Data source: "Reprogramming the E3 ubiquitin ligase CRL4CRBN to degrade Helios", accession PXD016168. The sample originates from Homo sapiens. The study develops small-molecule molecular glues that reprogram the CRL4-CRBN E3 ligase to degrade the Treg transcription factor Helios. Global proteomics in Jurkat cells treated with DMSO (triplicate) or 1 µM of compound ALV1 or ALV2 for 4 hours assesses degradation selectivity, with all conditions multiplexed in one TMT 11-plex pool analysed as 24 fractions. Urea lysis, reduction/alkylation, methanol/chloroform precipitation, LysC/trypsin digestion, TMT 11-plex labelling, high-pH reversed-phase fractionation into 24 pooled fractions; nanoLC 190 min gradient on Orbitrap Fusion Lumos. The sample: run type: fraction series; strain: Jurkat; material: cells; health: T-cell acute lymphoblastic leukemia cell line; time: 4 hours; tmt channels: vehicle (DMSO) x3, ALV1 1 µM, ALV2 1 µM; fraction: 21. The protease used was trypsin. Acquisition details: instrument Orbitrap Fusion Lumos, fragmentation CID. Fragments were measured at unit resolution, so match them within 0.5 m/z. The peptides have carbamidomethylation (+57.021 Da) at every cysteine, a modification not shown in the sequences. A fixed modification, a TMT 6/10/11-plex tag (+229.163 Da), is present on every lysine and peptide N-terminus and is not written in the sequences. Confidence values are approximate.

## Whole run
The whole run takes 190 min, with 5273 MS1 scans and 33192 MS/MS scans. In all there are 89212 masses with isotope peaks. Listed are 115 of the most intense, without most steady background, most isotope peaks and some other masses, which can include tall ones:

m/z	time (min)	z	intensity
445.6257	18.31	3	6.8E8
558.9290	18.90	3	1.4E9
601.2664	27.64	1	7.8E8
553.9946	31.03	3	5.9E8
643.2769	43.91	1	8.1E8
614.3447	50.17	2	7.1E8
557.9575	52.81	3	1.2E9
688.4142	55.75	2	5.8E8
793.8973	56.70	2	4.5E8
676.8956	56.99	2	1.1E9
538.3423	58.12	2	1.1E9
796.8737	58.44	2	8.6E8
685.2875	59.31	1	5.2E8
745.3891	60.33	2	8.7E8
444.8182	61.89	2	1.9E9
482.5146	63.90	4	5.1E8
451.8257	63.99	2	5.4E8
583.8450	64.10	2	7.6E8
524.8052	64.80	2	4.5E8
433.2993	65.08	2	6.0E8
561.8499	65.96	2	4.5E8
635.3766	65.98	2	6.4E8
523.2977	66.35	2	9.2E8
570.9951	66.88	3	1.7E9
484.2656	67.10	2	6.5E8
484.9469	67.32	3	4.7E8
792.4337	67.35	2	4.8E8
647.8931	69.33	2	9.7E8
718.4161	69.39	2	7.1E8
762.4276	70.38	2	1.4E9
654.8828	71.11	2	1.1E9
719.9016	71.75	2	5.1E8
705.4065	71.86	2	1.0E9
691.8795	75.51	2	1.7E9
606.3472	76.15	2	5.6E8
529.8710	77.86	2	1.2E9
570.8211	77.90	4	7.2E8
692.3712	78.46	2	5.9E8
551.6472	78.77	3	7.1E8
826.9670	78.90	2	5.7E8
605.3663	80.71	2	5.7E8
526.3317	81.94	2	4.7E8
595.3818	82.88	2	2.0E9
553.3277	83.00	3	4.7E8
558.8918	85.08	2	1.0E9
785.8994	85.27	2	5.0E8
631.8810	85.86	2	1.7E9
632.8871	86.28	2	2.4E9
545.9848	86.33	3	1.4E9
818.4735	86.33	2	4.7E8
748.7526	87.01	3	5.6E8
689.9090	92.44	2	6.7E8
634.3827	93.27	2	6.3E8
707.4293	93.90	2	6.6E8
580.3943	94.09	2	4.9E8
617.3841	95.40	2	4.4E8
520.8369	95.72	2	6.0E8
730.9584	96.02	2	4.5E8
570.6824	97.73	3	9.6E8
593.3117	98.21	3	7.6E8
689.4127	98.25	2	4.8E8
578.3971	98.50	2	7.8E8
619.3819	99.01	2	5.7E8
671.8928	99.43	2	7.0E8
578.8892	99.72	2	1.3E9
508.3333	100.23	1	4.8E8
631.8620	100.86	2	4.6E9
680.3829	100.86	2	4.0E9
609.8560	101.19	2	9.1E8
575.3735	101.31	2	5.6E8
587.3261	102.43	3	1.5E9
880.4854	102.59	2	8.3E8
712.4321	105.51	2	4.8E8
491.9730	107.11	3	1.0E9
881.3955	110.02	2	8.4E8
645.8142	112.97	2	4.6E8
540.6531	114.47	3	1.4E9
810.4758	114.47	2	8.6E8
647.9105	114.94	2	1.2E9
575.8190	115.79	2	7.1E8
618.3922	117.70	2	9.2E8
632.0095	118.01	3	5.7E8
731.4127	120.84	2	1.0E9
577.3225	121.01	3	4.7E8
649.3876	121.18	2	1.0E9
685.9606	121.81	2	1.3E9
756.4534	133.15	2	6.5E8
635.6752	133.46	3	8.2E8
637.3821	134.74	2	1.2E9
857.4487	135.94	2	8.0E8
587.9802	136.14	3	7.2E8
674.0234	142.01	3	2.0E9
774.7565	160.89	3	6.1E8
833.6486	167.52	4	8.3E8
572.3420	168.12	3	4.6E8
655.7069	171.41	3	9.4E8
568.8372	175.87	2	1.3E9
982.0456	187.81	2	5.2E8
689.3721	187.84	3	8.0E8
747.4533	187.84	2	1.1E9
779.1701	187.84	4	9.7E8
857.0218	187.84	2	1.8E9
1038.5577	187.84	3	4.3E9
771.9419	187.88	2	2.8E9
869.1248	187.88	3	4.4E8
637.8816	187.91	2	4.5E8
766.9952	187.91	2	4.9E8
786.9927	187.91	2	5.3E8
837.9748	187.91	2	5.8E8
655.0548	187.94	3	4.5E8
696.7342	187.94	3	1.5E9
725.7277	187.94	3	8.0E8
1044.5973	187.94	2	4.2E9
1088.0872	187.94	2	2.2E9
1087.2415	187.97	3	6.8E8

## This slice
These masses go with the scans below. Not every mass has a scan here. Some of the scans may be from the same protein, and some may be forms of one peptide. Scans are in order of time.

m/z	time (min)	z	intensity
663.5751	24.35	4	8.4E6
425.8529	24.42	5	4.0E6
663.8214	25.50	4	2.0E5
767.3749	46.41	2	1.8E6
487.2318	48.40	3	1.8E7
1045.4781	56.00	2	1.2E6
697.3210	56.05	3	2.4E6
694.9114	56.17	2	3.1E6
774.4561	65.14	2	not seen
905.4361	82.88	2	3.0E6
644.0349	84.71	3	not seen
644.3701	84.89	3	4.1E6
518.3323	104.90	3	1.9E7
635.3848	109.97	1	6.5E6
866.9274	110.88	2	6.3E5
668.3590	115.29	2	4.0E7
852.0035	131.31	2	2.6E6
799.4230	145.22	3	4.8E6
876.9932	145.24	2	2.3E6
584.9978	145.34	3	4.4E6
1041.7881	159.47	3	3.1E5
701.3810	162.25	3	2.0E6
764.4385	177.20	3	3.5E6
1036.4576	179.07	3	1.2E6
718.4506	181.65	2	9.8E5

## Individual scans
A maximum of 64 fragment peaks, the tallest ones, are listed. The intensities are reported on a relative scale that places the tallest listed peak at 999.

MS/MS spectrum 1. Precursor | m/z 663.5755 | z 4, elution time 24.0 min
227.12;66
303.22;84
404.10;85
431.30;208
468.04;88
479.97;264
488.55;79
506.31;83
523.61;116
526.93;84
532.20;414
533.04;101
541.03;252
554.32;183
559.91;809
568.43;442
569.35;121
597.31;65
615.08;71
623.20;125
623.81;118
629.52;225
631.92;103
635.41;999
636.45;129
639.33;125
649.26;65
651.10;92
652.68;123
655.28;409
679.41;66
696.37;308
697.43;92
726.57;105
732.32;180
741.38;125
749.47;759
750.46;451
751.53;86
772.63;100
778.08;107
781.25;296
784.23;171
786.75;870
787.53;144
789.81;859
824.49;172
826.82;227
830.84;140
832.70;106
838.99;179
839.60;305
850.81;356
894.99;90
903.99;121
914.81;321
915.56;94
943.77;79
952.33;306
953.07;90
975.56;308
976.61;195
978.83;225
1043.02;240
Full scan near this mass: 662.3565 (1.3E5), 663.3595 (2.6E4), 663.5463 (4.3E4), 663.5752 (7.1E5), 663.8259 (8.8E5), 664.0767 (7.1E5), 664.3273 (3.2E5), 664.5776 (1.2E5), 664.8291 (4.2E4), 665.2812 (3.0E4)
Peak identities:
303.22: y2+
431.30: y3+
506.31: b2+
526.93: y12+++
541.03: y8++
559.91: y13+++
568.43: y4+
569.35: y4+ M+1
635.41: b3+
636.45: b3+ M+1
679.41: y5-NH3+
696.37: y5+
697.43: y5+ M+1
749.47: b4+
750.46: b4+ M+1
786.75: b11++
789.81: y12++
824.49: y6+
838.99: y13++
850.81: b12++
914.81: b13++
943.77: y15-NH3++
952.33: y15++
975.56: b6+
976.61: b6+ M+1
978.83: b14++
Proposed sequence: EFENPEVPREDQQQQHQQR, very high

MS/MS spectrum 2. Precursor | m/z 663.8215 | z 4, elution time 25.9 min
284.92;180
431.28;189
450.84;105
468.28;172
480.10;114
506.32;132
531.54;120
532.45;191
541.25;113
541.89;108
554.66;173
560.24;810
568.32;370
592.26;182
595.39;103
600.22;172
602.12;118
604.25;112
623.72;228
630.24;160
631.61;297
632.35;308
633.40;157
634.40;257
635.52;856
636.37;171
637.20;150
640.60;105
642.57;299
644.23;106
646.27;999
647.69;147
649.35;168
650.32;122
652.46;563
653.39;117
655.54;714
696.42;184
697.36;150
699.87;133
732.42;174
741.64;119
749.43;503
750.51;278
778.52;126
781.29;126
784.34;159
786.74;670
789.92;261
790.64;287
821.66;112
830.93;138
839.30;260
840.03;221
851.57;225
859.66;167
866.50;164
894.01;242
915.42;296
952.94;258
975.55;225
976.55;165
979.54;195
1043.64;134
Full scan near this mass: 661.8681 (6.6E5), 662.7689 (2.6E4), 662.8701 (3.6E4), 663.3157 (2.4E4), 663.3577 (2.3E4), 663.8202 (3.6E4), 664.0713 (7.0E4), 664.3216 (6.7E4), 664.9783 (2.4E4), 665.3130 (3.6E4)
Peak identities:
431.28: y3+
506.32: b2+
560.24: y13+++
568.32: y4+
635.52: b3+ or y15+++
655.54: b9-H2O++
696.42: y5+
732.42: b4-NH3+ or y11-H2O++
741.64: y11++ or b16+++
749.43: b4+
750.51: b4+ M+1
786.74: b11++
789.92: y12++
975.55: b6+
976.55: b6+ M+1
Proposed sequence: EFENPEVPREDQ[+0.9840]QQQHQQR, very low / EFENPEVPREDQQQQ[+0.9840]HQQR, very low / EFENPEVPREDQQQ[+0.9840]QHQQR, very low / EFENPEVPREDQQ[+0.9840]QQHQQR, very low
Localization is not certain.

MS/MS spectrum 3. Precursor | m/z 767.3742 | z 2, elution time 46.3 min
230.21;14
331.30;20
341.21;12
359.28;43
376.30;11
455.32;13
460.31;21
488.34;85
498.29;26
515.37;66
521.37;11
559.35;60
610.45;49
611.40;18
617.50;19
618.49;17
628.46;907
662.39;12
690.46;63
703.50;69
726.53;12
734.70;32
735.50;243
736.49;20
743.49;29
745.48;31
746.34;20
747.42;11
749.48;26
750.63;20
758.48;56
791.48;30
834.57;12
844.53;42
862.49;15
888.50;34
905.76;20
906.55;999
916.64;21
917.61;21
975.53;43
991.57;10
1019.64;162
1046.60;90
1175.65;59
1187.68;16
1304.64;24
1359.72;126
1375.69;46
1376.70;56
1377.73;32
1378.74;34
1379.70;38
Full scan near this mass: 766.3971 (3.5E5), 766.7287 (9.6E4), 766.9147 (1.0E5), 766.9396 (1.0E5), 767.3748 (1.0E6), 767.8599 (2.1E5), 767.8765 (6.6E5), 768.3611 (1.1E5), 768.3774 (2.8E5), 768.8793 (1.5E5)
Peak identities:
331.30: a1+
359.28: b1+
460.31: a2+
488.34: b2+
498.29: y5-NH3+
515.37: y5+
559.35: b3+
610.45: y6-H2O+
628.46: y6+
690.46: b4+
743.49: y7+
758.48: precursor-H2O++
791.48: b5+
844.53: y8+
888.50: b6-H2O+
906.55: b6+
975.53: y9+
1019.64: b7+
1046.60: y10+
1175.65: y11+
1187.68: b9+
1359.72: b11+
Proposed sequence: EEAMTDLPAGDR, very high

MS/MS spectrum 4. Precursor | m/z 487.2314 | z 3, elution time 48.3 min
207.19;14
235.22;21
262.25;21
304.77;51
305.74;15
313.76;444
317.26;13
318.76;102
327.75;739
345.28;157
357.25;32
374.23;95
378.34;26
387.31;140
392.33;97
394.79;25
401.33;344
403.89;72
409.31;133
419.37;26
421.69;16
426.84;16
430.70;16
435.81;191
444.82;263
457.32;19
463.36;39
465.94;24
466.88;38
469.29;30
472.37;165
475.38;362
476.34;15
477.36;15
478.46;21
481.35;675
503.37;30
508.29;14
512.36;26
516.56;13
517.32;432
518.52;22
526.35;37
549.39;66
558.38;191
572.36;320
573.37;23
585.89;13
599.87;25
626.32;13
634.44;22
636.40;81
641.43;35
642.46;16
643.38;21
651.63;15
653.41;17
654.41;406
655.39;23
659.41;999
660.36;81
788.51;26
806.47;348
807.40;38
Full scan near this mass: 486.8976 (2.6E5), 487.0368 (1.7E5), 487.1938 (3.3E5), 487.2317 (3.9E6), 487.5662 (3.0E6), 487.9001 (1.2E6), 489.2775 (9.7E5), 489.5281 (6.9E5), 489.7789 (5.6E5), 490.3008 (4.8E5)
Peak identities:
262.25: y2+
318.76: b4-H2O++
327.75: b4++
345.28: b1+
374.23: a2+
392.33: b5-H2O++ or y3-NH3+
401.33: b5++
403.89: y6++
409.31: y3+
435.81: b6-H2O++
444.82: b6++
472.37: y7++
481.35: precursor-H2O+++
517.32: b3+
526.35: b7++
558.38: y9++
572.36: y4+
573.37: y4+ M+1
599.87: b8++
636.40: b4-H2O+
643.38: b9++
654.41: b4+
655.39: b4+ M+1
659.41: y5+
660.36: y5+ M+1
806.47: y6+
807.40: y6+ M+1
Proposed sequence: N[+0.9840]GDHFSYFSR, very high

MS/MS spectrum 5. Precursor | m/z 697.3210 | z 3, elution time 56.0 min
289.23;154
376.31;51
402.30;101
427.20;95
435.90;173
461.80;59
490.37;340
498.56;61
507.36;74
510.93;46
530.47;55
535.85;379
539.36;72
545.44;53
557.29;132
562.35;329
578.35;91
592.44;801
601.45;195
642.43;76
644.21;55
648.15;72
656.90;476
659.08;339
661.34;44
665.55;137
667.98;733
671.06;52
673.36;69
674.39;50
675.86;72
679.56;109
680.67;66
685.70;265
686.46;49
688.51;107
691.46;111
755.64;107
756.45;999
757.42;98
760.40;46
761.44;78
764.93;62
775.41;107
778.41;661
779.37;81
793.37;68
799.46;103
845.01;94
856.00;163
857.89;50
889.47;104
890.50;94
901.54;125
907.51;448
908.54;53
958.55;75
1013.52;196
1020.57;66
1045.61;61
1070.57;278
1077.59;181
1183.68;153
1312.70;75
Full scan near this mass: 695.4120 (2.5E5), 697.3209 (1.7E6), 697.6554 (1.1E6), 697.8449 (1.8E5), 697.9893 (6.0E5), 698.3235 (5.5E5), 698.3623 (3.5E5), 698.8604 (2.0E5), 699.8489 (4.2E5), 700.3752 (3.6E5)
Peak identities:
289.23: y2+
402.30: y3+
510.93: y8++
530.47: y9-H2O++
535.85: b8++
539.36: y9++
562.35: y4+
592.44: b9++
642.43: b4+
656.90: b10++
659.08: y11-H2O++
667.98: y11++
673.36: y5-H2O+
756.45: b5+
757.42: b5+ M+1
760.40: y6-H2O+
761.44: y6-NH3+
764.93: b12++
778.41: y6+
779.37: y6+ M+1
845.01: b13++
889.47: y7-H2O+
901.54: b14++
907.51: y7+
908.54: y7+ M+1
958.55: b15++
1013.52: b7+
1020.57: y8+
1070.57: b8+
1077.59: y9+
1183.68: b9+
1312.70: b10+
Proposed sequence: PADENPCGLESECLNR, very high

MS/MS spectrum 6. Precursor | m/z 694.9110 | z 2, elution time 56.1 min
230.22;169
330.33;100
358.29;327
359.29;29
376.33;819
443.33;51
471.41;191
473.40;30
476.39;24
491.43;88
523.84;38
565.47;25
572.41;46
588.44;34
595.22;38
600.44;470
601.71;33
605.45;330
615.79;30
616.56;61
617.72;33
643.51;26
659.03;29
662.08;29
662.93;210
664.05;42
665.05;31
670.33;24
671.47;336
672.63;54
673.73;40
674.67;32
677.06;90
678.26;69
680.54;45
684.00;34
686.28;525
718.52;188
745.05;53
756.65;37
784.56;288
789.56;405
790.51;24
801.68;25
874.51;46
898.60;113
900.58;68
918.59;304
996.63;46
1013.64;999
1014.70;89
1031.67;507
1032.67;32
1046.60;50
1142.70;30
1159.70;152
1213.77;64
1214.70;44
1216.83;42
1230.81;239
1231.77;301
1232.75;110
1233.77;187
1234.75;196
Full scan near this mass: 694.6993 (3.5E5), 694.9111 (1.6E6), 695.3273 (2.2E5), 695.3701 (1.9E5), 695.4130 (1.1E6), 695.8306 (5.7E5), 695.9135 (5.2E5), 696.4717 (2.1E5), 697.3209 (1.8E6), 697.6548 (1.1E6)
Peak identities:
330.33: a1+
358.29: b1+
376.33: y1+
443.33: a2+
471.41: b2+
473.40: y2-H2O+
491.43: y2+
572.41: a3+
588.44: y3-NH3+
600.44: b3+
605.45: y3+
643.51: a4+
671.47: b4+
672.63: b4+ M+1
686.28: precursor-H2O++
718.52: y4+
756.65: a5+
784.56: b5+
789.56: y5+
790.51: y5+ M+1
898.60: b6+
900.58: y6-H2O+
918.59: y6+
996.63: b7-NH3+
1013.64: b7+
1014.70: b7+ M+1
1031.67: y7+
1032.67: y7+ M+1
Proposed sequence: QLEAINDK, very high

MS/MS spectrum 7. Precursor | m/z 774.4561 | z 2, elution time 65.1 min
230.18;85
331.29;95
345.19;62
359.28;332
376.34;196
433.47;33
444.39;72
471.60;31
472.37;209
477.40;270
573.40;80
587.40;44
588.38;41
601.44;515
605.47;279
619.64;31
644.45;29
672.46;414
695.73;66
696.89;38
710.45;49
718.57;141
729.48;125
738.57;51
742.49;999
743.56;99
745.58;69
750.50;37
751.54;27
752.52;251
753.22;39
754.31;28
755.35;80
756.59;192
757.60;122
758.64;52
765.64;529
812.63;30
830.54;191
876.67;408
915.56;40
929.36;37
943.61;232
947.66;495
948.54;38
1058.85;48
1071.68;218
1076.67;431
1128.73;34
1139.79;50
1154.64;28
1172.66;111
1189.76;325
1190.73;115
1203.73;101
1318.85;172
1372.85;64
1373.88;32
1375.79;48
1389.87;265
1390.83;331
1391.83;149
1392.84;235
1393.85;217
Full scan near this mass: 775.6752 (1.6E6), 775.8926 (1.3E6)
Peak identities:
331.29: a1+
359.28: b1+
376.34: y1+
444.39: a2+
472.37: b2+
477.40: y2+
573.40: a3+
587.40: y3-H2O+
601.44: b3+
605.47: y3+
644.45: a4+
672.46: b4+
718.57: y4+
745.58: a5+
755.35: b5-H2O+
765.64: precursor-H2O++
812.63: b6-H2O+
830.54: b6+
876.67: y6+
915.56: a7+
943.61: b7+
947.66: y7+
948.54: y7+ M+1
1071.68: b8+
1076.67: y8+
1154.64: b9-H2O+
1172.66: b9+
1189.76: y9+
1190.73: y9+ M+1
Proposed sequence: EIEATGLQTK, very high

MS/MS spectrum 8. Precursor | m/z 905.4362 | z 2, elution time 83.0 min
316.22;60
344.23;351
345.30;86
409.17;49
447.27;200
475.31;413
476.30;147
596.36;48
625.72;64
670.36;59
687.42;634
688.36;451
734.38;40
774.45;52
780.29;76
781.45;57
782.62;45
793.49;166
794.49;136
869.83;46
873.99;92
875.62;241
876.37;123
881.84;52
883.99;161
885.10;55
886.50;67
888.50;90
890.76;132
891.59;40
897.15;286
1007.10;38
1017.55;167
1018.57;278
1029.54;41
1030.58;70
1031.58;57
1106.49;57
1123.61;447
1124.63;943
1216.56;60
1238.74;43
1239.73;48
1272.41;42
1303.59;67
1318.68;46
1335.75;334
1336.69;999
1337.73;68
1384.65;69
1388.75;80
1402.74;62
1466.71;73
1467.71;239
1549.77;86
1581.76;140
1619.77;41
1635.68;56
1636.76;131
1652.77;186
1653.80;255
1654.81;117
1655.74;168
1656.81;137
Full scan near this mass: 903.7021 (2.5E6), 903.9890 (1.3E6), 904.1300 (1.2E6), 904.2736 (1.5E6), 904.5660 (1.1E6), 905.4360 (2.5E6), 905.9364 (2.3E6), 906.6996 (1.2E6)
Peak identities:
316.22: a1+
344.23: b1+
409.17: y3+
447.27: a2+
475.31: b2+
476.30: b2+ M+1
670.36: b4-NH3+
687.42: b4+
774.45: b5+
793.49: y7+
875.62: a6+
886.50: b6-NH3+
1017.55: b7+
1018.57: y9-H2O+
1106.49: y10-NH3+
1123.61: y10+
1238.74: y11+
1318.68: y12-NH3+
1335.75: y12+
1384.65: b11-NH3+
1466.71: y13+
1635.68: b13+
Proposed sequence: NMPDSENPTSVFSR, very high

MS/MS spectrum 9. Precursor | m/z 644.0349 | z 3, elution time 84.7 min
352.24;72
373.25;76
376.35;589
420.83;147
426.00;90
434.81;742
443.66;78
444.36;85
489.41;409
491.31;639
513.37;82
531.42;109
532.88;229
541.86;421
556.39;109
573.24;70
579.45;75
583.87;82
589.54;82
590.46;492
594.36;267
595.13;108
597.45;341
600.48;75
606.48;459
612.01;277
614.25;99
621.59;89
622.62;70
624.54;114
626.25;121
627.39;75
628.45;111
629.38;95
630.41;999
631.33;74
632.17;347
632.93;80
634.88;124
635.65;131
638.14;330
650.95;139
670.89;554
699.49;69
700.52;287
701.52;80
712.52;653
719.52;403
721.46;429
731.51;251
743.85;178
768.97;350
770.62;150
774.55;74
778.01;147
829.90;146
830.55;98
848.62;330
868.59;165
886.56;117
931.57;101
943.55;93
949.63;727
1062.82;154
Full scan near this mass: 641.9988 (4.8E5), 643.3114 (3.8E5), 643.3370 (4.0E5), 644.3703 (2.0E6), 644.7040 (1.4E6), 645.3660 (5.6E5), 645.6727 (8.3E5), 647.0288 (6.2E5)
Peak identities:
376.35: y1+
426.00: b6-H2O++
434.81: b6++
444.36: b2+
489.41: y2+
491.31: b7++
532.88: b8-H2O++
541.86: b8++
590.46: y3+
597.45: b9-H2O++
600.48: y8++
606.48: b9++
630.41: b4+
631.33: b4+ M+1
638.14: precursor-H2O+++
650.95: y9++
670.89: b10++
699.49: y10-H2O++
712.52: b11-H2O++
719.52: y4+
721.46: b11++
731.51: b5+
743.85: y11++
768.97: b12-H2O++
778.01: b12++
830.55: y5-H2O+
848.62: y5+
868.59: b6+
931.57: y6-H2O+
949.63: y6+
1062.82: y7+
Proposed sequence: TLADTHLTEETLK, very high

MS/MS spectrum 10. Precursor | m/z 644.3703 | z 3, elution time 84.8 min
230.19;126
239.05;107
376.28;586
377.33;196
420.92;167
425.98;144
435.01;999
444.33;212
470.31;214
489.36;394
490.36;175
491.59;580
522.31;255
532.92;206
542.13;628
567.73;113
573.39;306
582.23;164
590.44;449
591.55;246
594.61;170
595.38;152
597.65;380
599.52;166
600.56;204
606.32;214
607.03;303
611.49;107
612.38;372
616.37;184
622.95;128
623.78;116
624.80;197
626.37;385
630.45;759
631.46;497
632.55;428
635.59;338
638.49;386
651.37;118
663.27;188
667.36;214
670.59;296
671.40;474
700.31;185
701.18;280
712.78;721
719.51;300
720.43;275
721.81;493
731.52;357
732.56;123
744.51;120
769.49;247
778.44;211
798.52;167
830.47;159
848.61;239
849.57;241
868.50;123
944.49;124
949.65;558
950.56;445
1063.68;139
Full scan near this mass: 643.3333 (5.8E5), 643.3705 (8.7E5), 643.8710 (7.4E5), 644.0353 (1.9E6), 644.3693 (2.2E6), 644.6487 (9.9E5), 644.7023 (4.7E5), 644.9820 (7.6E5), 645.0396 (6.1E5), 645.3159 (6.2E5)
Peak identities:
376.28: y1+
377.33: y1+ M+1
425.98: b6-H2O++
435.01: b6++
444.33: b2+
489.36: y2+
490.36: y2+ M+1
491.59: b7++
532.92: b8-H2O++
542.13: b8++
590.44: y3+
600.56: y8++
606.32: b9++
612.38: b4-H2O+
630.45: b4+
638.49: precursor-H2O+++
651.37: y9++
719.51: y4+
721.81: b11++
731.52: b5+
732.56: b5+ M+1
830.47: y5-H2O+
848.61: y5+
868.50: b6+
949.65: y6+
Proposed sequence: TLADTHLTEETLK with an M+1 precursor, very high

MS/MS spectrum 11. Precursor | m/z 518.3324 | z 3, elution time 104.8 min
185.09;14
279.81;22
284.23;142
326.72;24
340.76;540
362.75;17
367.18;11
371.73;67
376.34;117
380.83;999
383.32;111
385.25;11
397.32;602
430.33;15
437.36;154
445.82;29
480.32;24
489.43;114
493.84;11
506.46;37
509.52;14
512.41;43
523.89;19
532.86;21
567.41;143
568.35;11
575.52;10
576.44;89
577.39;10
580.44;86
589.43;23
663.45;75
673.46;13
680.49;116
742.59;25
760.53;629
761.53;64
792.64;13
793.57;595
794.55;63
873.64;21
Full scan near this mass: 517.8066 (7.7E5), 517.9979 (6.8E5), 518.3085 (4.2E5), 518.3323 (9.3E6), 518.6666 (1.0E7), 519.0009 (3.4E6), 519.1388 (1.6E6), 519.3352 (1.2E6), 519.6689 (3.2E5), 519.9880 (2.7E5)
Peak identities:
284.23: b3++
340.76: b4++
376.34: y1+
380.83: y5++
397.32: b5++
430.33: b2+
437.36: y6++
445.82: b6++
480.32: b7-H2O++
489.43: y2+
512.41: precursor-H2O+++
532.86: b8++
567.41: b3+
568.35: b3+ M+1
576.44: y3+
577.39: y3+ M+1
580.44: b9-H2O++
589.43: b9++
663.45: y4+
680.49: b4+
742.59: y5-H2O+
760.53: y5+
761.53: y5+ M+1
793.57: b5+
794.55: b5+ M+1
873.64: y6+
Proposed sequence: SIHILPSSIK, very high

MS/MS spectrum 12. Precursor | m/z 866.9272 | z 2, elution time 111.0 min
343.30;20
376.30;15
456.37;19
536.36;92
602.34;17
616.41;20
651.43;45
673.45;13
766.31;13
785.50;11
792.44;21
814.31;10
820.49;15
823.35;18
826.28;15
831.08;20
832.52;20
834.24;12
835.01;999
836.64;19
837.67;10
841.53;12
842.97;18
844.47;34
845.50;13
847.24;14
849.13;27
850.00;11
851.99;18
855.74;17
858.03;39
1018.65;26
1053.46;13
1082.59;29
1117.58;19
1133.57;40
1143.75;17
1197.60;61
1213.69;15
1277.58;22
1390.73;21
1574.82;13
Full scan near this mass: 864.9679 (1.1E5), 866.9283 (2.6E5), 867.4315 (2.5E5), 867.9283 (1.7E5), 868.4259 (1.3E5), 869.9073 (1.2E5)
Peak identities:
343.30: b1+
376.30: y1+
536.36: y2+
651.43: y3+
673.45: b4+
792.44: a5+
820.49: b5+
858.03: precursor-H2O++
1082.59: b7+
1197.60: b8+
1277.58: y8+
1390.73: y9+
Proposed sequence: LICGFM[+15.9949]DDCK, very high

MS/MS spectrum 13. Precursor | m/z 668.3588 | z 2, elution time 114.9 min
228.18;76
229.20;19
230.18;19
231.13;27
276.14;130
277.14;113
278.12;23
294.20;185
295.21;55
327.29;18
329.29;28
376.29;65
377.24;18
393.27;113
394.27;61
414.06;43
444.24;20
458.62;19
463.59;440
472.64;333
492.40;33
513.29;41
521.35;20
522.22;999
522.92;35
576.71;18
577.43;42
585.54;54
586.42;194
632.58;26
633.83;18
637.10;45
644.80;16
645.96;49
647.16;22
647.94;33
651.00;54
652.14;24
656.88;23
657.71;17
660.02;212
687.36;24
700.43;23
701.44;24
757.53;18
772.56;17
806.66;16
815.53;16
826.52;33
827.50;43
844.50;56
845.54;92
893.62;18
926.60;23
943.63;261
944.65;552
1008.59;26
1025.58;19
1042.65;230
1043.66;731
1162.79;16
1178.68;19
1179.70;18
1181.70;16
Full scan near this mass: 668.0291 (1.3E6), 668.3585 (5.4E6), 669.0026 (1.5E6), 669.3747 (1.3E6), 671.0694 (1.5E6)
Peak identities:
276.14: y2-H2O+
294.20: y2+
329.29: b1+
376.29: y3-NH3+
377.24: y3-NH3+ M+1
393.27: y3+
492.40: y4+
585.54: b4+
700.43: b5+
826.52: b7-H2O+
827.50: b7-NH3+
844.50: b7+
926.60: b8-NH3+
943.63: b8+
1042.65: b9+
Proposed sequence: VAGQDGSVVQF, very high

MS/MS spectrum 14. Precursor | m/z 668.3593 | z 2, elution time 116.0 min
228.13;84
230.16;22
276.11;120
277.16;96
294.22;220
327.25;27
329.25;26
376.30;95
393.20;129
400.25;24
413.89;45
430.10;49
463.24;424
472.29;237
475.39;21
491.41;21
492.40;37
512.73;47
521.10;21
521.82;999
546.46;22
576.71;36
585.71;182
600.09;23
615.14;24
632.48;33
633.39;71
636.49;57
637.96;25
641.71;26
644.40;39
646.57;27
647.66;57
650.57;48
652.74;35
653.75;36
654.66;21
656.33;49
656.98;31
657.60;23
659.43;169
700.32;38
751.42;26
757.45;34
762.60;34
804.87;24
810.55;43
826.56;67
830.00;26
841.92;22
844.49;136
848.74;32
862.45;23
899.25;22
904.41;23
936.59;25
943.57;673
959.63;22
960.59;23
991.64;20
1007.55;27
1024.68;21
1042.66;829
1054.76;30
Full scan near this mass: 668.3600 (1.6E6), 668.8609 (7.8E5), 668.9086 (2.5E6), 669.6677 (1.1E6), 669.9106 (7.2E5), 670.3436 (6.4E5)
Same precursor as scan 13. The peaks in common include scan 13's b1+, b7+, b8+, b9+, y2+, y3+ and y4+.
Peak identities:
276.11: y2-H2O+
294.22: y2+
329.25: b1+
376.30: y3-NH3+
393.20: y3+
400.25: b2+
475.39: y4-NH3+
492.40: y4+
636.49: y6+
659.43: precursor-H2O++
751.42: y7+
757.45: b6+
826.56: b7-H2O+
844.49: b7+
862.45: y8-NH3+
936.59: y9+
943.57: b8+
1007.55: y10+
1024.68: b9-H2O+
1042.66: b9+
Proposed sequence: VAGQDGSVVQF, very high

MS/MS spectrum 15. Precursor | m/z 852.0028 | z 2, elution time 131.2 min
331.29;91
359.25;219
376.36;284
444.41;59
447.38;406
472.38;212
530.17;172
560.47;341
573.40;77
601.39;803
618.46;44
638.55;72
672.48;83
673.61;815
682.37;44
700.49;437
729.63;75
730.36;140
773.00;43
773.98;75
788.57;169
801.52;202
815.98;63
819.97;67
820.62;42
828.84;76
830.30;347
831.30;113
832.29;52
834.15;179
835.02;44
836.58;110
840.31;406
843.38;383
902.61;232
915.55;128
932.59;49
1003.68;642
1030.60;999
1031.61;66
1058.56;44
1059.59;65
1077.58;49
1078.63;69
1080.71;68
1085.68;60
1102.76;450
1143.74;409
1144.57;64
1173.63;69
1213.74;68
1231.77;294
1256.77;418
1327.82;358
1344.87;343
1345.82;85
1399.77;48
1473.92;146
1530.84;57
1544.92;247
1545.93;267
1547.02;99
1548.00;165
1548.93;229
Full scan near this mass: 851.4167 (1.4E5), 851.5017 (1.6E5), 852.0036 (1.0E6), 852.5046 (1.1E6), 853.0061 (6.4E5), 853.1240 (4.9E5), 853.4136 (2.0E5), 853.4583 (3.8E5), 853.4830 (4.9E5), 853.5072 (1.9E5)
Peak identities:
331.29: a1+
359.25: b1+
376.36: y1+
444.41: a2+
447.38: y2+
472.38: b2+
560.47: y3+
573.40: a3+
601.39: b3+
672.48: a4+
673.61: y4+
682.37: b4-H2O+
700.49: b4+
788.57: y5+
801.52: b5+
843.38: precursor-H2O++
902.61: y6+
915.55: b6+
1003.68: y7+
1030.60: b7+
1031.61: b7+ M+1
1085.68: y8-NH3+
1102.76: y8+
1143.74: b8+
1144.57: b8+ M+1
1213.74: y9-H2O+
1231.77: y9+
1256.77: b9+
1327.82: b10+
1344.87: y10+
1345.82: y10+ M+1
Proposed sequence: ELEVTNDIIAK, very high

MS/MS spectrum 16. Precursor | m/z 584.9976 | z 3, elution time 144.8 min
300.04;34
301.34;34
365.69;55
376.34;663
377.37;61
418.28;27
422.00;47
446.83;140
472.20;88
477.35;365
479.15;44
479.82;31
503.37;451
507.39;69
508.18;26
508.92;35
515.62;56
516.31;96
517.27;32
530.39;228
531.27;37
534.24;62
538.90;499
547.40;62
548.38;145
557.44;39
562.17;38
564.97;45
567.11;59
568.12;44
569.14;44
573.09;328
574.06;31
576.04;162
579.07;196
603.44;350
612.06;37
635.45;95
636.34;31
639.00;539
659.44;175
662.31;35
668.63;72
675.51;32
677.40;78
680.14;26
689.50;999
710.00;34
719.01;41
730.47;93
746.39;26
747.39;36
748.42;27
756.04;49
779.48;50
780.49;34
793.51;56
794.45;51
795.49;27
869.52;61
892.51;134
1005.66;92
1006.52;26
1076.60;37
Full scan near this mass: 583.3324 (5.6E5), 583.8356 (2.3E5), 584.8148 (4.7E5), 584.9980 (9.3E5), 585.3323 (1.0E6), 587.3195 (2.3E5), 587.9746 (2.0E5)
Peak identities:
376.34: y1+
377.37: y1+ M+1
446.83: b5++
477.35: y2+
503.37: b6++
530.39: y3-H2O+
531.27: y3-H2O+ M+1
538.90: b7++
548.38: y3+
579.07: precursor-H2O+++
603.44: b8++
639.00: b9++
659.44: y4-H2O+
677.40: y4+
689.50: b10++
730.47: y5-H2O+
779.48: b4+
892.51: b5+
1005.66: b6+
1006.52: b6+ M+1
1076.60: b7+
Proposed sequence: QYEELLAEATK, very high

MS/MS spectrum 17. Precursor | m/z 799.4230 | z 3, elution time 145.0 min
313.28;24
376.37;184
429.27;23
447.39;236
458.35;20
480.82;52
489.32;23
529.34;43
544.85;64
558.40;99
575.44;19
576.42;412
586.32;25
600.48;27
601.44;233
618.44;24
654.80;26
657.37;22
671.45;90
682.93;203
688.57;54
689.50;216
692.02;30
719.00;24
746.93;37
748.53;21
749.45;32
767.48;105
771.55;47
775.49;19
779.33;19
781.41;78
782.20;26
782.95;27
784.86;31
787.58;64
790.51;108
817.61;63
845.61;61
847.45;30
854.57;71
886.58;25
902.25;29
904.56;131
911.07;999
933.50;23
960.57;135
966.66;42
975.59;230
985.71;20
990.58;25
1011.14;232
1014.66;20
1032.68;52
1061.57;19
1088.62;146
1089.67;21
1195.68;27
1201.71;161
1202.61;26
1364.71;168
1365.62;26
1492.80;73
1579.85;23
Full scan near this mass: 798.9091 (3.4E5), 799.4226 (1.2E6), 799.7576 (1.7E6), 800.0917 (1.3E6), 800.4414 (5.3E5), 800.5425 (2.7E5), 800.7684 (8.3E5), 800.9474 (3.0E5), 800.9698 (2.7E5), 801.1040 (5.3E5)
Peak identities:
376.37: y1+
447.39: y2+
489.32: b2+
558.40: y3-H2O+
576.42: y3+
601.44: b8++ or b3-NH3+
618.44: b3+
671.45: y4-H2O+
682.93: b9++
689.50: y4+
719.00: y10++
746.93: b10++
781.41: b11-H2O++
790.51: b11++
817.61: y5+
845.61: b12-H2O++
847.45: b5+
854.57: b12++
886.58: y6-H2O+
904.56: y6+
911.07: b13++
960.57: b6+
966.66: b14-H2O++
975.59: b14++
1011.14: b15++ or y15-H2O++
1032.68: y7+
1088.62: b7+
1089.67: b7+ M+1
1195.68: y8+
1201.71: b8+
1202.61: b8+ M+1
1364.71: b9+
1365.62: b9+ M+1
1492.80: b10+
1579.85: b11+
Proposed sequence: QMENDIQLYQSQLEAK, very high

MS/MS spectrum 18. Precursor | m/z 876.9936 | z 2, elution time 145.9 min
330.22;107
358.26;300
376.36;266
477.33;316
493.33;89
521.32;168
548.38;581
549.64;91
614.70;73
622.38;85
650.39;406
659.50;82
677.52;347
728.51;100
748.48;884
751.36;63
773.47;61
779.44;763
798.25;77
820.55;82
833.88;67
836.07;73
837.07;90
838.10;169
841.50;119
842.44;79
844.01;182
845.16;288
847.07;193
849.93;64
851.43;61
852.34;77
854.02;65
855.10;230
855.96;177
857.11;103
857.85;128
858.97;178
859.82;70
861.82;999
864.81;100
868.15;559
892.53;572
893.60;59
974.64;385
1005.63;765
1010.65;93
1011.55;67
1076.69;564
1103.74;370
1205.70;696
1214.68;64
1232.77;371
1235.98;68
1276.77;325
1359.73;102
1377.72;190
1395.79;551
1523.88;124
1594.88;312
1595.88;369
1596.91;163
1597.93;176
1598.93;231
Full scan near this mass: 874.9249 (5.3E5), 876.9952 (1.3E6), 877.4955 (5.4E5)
The same neutral mass as scan 16, at another charge. The peaks in common include scan 16's b4+, b5+, b6+, b7+, y1+, y2+, y3+ and y4+.
Peak identities:
330.22: a1+
358.26: b1+
376.36: y1+
477.33: y2+
493.33: a2+
521.32: b2+
548.38: y3+
622.38: a3+
650.39: b3+
659.50: y4-H2O+
677.52: y4+
748.48: y5+
751.36: a4+
779.44: b4+
868.15: precursor-H2O++
892.53: b5+
893.60: b5+ M+1
974.64: y7+
1005.63: b6+
1076.69: b7+
1103.74: y8+
1205.70: b8+
1214.68: y9-H2O+
1232.77: y9+
1276.77: b9+
1359.73: b10-H2O+
1377.72: b10+
1395.79: y10+
Proposed sequence: QYEELLAEATK, very high

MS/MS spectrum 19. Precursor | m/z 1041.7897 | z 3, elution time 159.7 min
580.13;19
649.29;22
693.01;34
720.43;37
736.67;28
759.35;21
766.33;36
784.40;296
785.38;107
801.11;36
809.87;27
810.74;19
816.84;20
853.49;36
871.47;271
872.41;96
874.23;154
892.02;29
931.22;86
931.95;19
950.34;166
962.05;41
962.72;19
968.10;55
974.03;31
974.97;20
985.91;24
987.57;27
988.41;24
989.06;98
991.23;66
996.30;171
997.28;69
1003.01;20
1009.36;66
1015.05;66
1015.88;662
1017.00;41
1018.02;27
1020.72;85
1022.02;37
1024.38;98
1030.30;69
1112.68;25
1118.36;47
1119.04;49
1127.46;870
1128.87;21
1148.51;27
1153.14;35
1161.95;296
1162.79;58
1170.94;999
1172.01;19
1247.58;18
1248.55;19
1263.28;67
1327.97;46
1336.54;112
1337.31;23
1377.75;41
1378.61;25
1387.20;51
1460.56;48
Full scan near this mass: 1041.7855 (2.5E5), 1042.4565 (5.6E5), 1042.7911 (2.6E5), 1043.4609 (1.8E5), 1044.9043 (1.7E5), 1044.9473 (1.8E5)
Peak identities:
759.35: b5+
766.33: y7-H2O+
784.40: y7+
785.38: y7+ M+1
853.49: y8-H2O+
871.47: y8+
872.41: y8+ M+1
874.23: b14++
931.22: b15++
987.57: b8+
1127.46: b18++
1148.51: y10+
1161.95: b19-H2O++ or b19-NH3++
1170.94: b19++
1247.58: b10+
1336.54: b22++
Proposed sequence: DDGELGGNFLHSFQNDNYSPSM[+15.9949]TM[+15.9949]SV, very high

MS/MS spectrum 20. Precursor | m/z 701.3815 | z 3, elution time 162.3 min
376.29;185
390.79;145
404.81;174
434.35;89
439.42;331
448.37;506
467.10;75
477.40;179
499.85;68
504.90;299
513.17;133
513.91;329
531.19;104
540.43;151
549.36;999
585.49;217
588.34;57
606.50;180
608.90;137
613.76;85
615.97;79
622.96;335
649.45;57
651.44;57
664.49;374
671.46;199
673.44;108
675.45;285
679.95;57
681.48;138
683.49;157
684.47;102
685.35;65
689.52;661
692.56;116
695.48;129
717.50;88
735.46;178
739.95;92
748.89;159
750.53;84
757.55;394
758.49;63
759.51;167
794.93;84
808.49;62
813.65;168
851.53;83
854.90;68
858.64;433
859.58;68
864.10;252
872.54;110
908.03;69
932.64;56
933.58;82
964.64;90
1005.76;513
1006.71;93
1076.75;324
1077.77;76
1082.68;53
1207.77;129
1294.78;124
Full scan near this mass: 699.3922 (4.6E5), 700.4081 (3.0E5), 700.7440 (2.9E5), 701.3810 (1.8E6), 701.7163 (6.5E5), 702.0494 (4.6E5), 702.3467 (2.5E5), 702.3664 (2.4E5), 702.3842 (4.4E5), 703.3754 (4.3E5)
Peak identities:
404.81: b5++
448.37: b6++
513.91: b7++
540.43: b8-H2O++
549.36: b8++
585.49: y5+
622.96: b9++
664.49: b10-H2O++
671.46: b4+
673.44: b10++
683.49: y6-NH3+
695.48: precursor-H2O+++
750.53: b12-H2O++
757.55: y7+
758.49: y7+ M+1
759.51: b12++
794.93: b13++
808.49: b5+
851.53: b14++
858.64: y8+
859.58: y8+ M+1
908.03: b15++
964.64: b16++
1005.76: y9+
1006.71: y9+ M+1
1076.75: y10+
1077.77: y10+ M+1
1207.77: y11+
1294.78: y12+
Proposed sequence: VLNDHSMAFTGDALLIR, very high

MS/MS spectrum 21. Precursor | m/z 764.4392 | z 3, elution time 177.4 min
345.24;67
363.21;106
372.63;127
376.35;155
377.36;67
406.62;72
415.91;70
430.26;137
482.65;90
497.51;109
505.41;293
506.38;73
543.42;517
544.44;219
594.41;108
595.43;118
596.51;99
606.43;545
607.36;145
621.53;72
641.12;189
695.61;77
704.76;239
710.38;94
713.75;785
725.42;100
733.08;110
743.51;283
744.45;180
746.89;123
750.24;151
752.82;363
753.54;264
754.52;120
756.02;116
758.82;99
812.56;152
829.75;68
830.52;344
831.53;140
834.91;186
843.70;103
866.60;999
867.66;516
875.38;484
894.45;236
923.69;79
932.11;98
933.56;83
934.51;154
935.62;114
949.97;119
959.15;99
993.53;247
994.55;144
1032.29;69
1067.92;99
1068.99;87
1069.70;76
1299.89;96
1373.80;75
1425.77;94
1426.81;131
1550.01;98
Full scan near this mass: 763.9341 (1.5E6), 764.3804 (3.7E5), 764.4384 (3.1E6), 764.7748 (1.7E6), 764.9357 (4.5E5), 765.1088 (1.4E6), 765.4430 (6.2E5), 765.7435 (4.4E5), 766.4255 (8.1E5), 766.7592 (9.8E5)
Peak identities:
376.35: y1+
415.91: y5++
430.26: b2+
497.51: y6++
505.41: y2+
506.38: y2+ M+1
543.42: b3+
544.44: b3+ M+1
606.43: y3+
607.36: y3+ M+1
641.12: b10-H2O++
713.75: y10++
743.51: y4+
753.54: b5+
754.52: b5+ M+1
758.82: precursor-H2O+++
812.56: y5-H2O+
830.52: y5+
831.53: y5+ M+1
843.70: b13++
866.60: b6+
867.66: b6+ M+1
875.38: y13++
894.45: b14++
993.53: y6+
994.55: y6+ M+1
1425.77: y10+
Proposed sequence: TVIPILPSTFYSHTEK, very high

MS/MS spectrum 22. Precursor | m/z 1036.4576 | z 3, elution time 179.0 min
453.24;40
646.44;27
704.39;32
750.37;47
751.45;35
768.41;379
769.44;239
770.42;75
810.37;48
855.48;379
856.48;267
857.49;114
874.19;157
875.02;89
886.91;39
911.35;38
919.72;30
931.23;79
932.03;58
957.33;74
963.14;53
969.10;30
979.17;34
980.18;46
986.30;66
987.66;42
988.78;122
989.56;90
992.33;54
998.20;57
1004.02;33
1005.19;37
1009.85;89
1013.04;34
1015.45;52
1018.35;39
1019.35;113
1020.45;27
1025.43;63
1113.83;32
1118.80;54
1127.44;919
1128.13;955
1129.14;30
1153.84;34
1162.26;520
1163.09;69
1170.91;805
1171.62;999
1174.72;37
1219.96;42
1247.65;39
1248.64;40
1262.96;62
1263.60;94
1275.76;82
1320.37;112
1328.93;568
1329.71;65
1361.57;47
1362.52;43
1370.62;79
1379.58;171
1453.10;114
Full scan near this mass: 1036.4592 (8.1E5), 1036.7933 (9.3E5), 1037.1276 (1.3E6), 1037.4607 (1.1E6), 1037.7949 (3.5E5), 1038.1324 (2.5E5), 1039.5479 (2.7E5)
Against scan 19, this peptide measures about 16.00 Da lighter. The peaks in common include that scan's b14++, b18++ and b19++. Moved by the same mass: scan 19's y7+ to 768.41, y8+ to 855.48.
Peak identities:
453.24: y4+
646.44: b4+
750.37: y7-H2O+
768.41: y7+
769.44: y7+ M+1
855.48: y8+
856.48: y8+ M+1
874.19: b14++
988.78: b16++
1018.35: y9+
1127.44: b18++
1170.91: b19++
1361.57: y12+
1362.52: y12+ M+1
Proposed sequence: DDGELGGNFLHSFQNDNYSPSMTM[+15.9949]SV, moderate / DDGELGGNFLHSFQNDNYSPSM[+15.9949]TMSV, very low
Localization is not certain.

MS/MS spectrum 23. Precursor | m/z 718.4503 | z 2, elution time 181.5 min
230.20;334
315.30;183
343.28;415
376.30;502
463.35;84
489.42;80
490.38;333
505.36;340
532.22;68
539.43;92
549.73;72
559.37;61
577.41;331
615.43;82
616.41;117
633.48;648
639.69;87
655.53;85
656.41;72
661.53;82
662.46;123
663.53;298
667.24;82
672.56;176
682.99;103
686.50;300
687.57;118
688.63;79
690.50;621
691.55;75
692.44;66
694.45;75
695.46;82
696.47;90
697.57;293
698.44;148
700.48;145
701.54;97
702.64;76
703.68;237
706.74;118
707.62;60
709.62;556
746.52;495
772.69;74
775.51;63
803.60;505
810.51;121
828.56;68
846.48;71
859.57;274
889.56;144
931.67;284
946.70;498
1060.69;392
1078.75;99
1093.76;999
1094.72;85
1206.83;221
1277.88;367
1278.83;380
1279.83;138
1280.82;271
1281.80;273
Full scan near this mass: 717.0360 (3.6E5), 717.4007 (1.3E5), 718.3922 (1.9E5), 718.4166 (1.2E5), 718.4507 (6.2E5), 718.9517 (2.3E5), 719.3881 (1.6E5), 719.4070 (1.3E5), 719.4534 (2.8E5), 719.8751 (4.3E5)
Peak identities:
315.30: a1+
343.28: b1+
376.30: y1+
490.38: b2+
505.36: y2+
559.37: b3-H2O+
577.41: b3+
615.43: y3-H2O+
616.41: y3-NH3+
633.48: y3+
662.46: a4+
672.56: b4-H2O+
690.50: b4+
691.55: b4+ M+1
709.62: precursor-H2O++
746.52: y4+
775.51: a5+
803.60: b5+
859.57: y5+
931.67: b6+
946.70: y6+
1060.69: b7+
1093.76: y7+
1094.72: y7+ M+1
Proposed sequence: IFSLIQEK, very high

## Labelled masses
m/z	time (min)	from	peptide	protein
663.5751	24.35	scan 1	EFENPEVPREDQQQQHQQR	RAD21
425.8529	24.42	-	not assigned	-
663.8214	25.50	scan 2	EFENPEVPREDQ[+0.9840]QQQHQQR (site uncertain)	RAD21
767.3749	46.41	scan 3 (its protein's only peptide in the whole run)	EEAMTDLPAGDR	CRADD (rests on one peptide)
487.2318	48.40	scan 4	N[+0.9840]GDHFSYFSR	LIG3
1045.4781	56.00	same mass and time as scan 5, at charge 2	PADENPCGLESECLNR	NSD3
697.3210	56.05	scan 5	PADENPCGLESECLNR	NSD3
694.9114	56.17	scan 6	QLEAINDK	CENPE
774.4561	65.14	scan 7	EIEATGLQTK	CENPE
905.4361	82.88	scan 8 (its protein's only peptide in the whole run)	NMPDSENPTSVFSR	S100PBP (rests on one peptide)
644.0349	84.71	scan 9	TLADTHLTEETLK	ALMS1
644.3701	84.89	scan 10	TLADTHLTEETLK with an M+1 precursor	ALMS1
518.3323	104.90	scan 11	SIHILPSSIK	SHOC2
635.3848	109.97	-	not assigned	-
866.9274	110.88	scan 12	LICGFM[+15.9949]DDCK	GLG1
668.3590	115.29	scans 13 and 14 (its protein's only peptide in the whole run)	VAGQDGSVVQF	SUMO3 (or a close relative) (rests on one peptide)
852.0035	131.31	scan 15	ELEVTNDIIAK	CENPE
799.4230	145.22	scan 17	QMENDIQLYQSQLEAK	CENPE
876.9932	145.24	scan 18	QYEELLAEATK	NSD3
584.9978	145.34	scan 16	QYEELLAEATK	NSD3
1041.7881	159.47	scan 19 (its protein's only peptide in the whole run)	DDGELGGNFLHSFQNDNYSPSM[+15.9949]TM[+15.9949]SV	SSBP3 (rests on one peptide)
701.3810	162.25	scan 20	VLNDHSMAFTGDALLIR	ETHE1
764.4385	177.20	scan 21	TVIPILPSTFYSHTEK	ALMS1
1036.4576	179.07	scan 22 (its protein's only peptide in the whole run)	DDGELGGNFLHSFQNDNYSPSMTM[+15.9949]SV (site uncertain)	SSBP3 (rests on one peptide)
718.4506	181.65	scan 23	IFSLIQEK	CENPE

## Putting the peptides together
- Scans 5, 16 and 18: 2 peptides of Histone-lysine N-methyltransferase NSD3 (NSD3, Q9BZ95). These scans cover residues 335-345 and 1102-1117 of its 1437 residues.
- Scans 6, 7, 15, 17 and 23: 5 peptides of Centromere-associated protein E (CENPE, Q02224). These scans cover residues 664-679, 1045-1052, 1225-1234, 1513-1520 and 2410-2420 of its 2701 residues.
- Scans 9, 10 and 21: 2 peptides of Centrosome-associated protein ALMS1 (ALMS1, Q8TCU4). These scans cover residues 541-553 and 1324-1339 of its 4168 residues.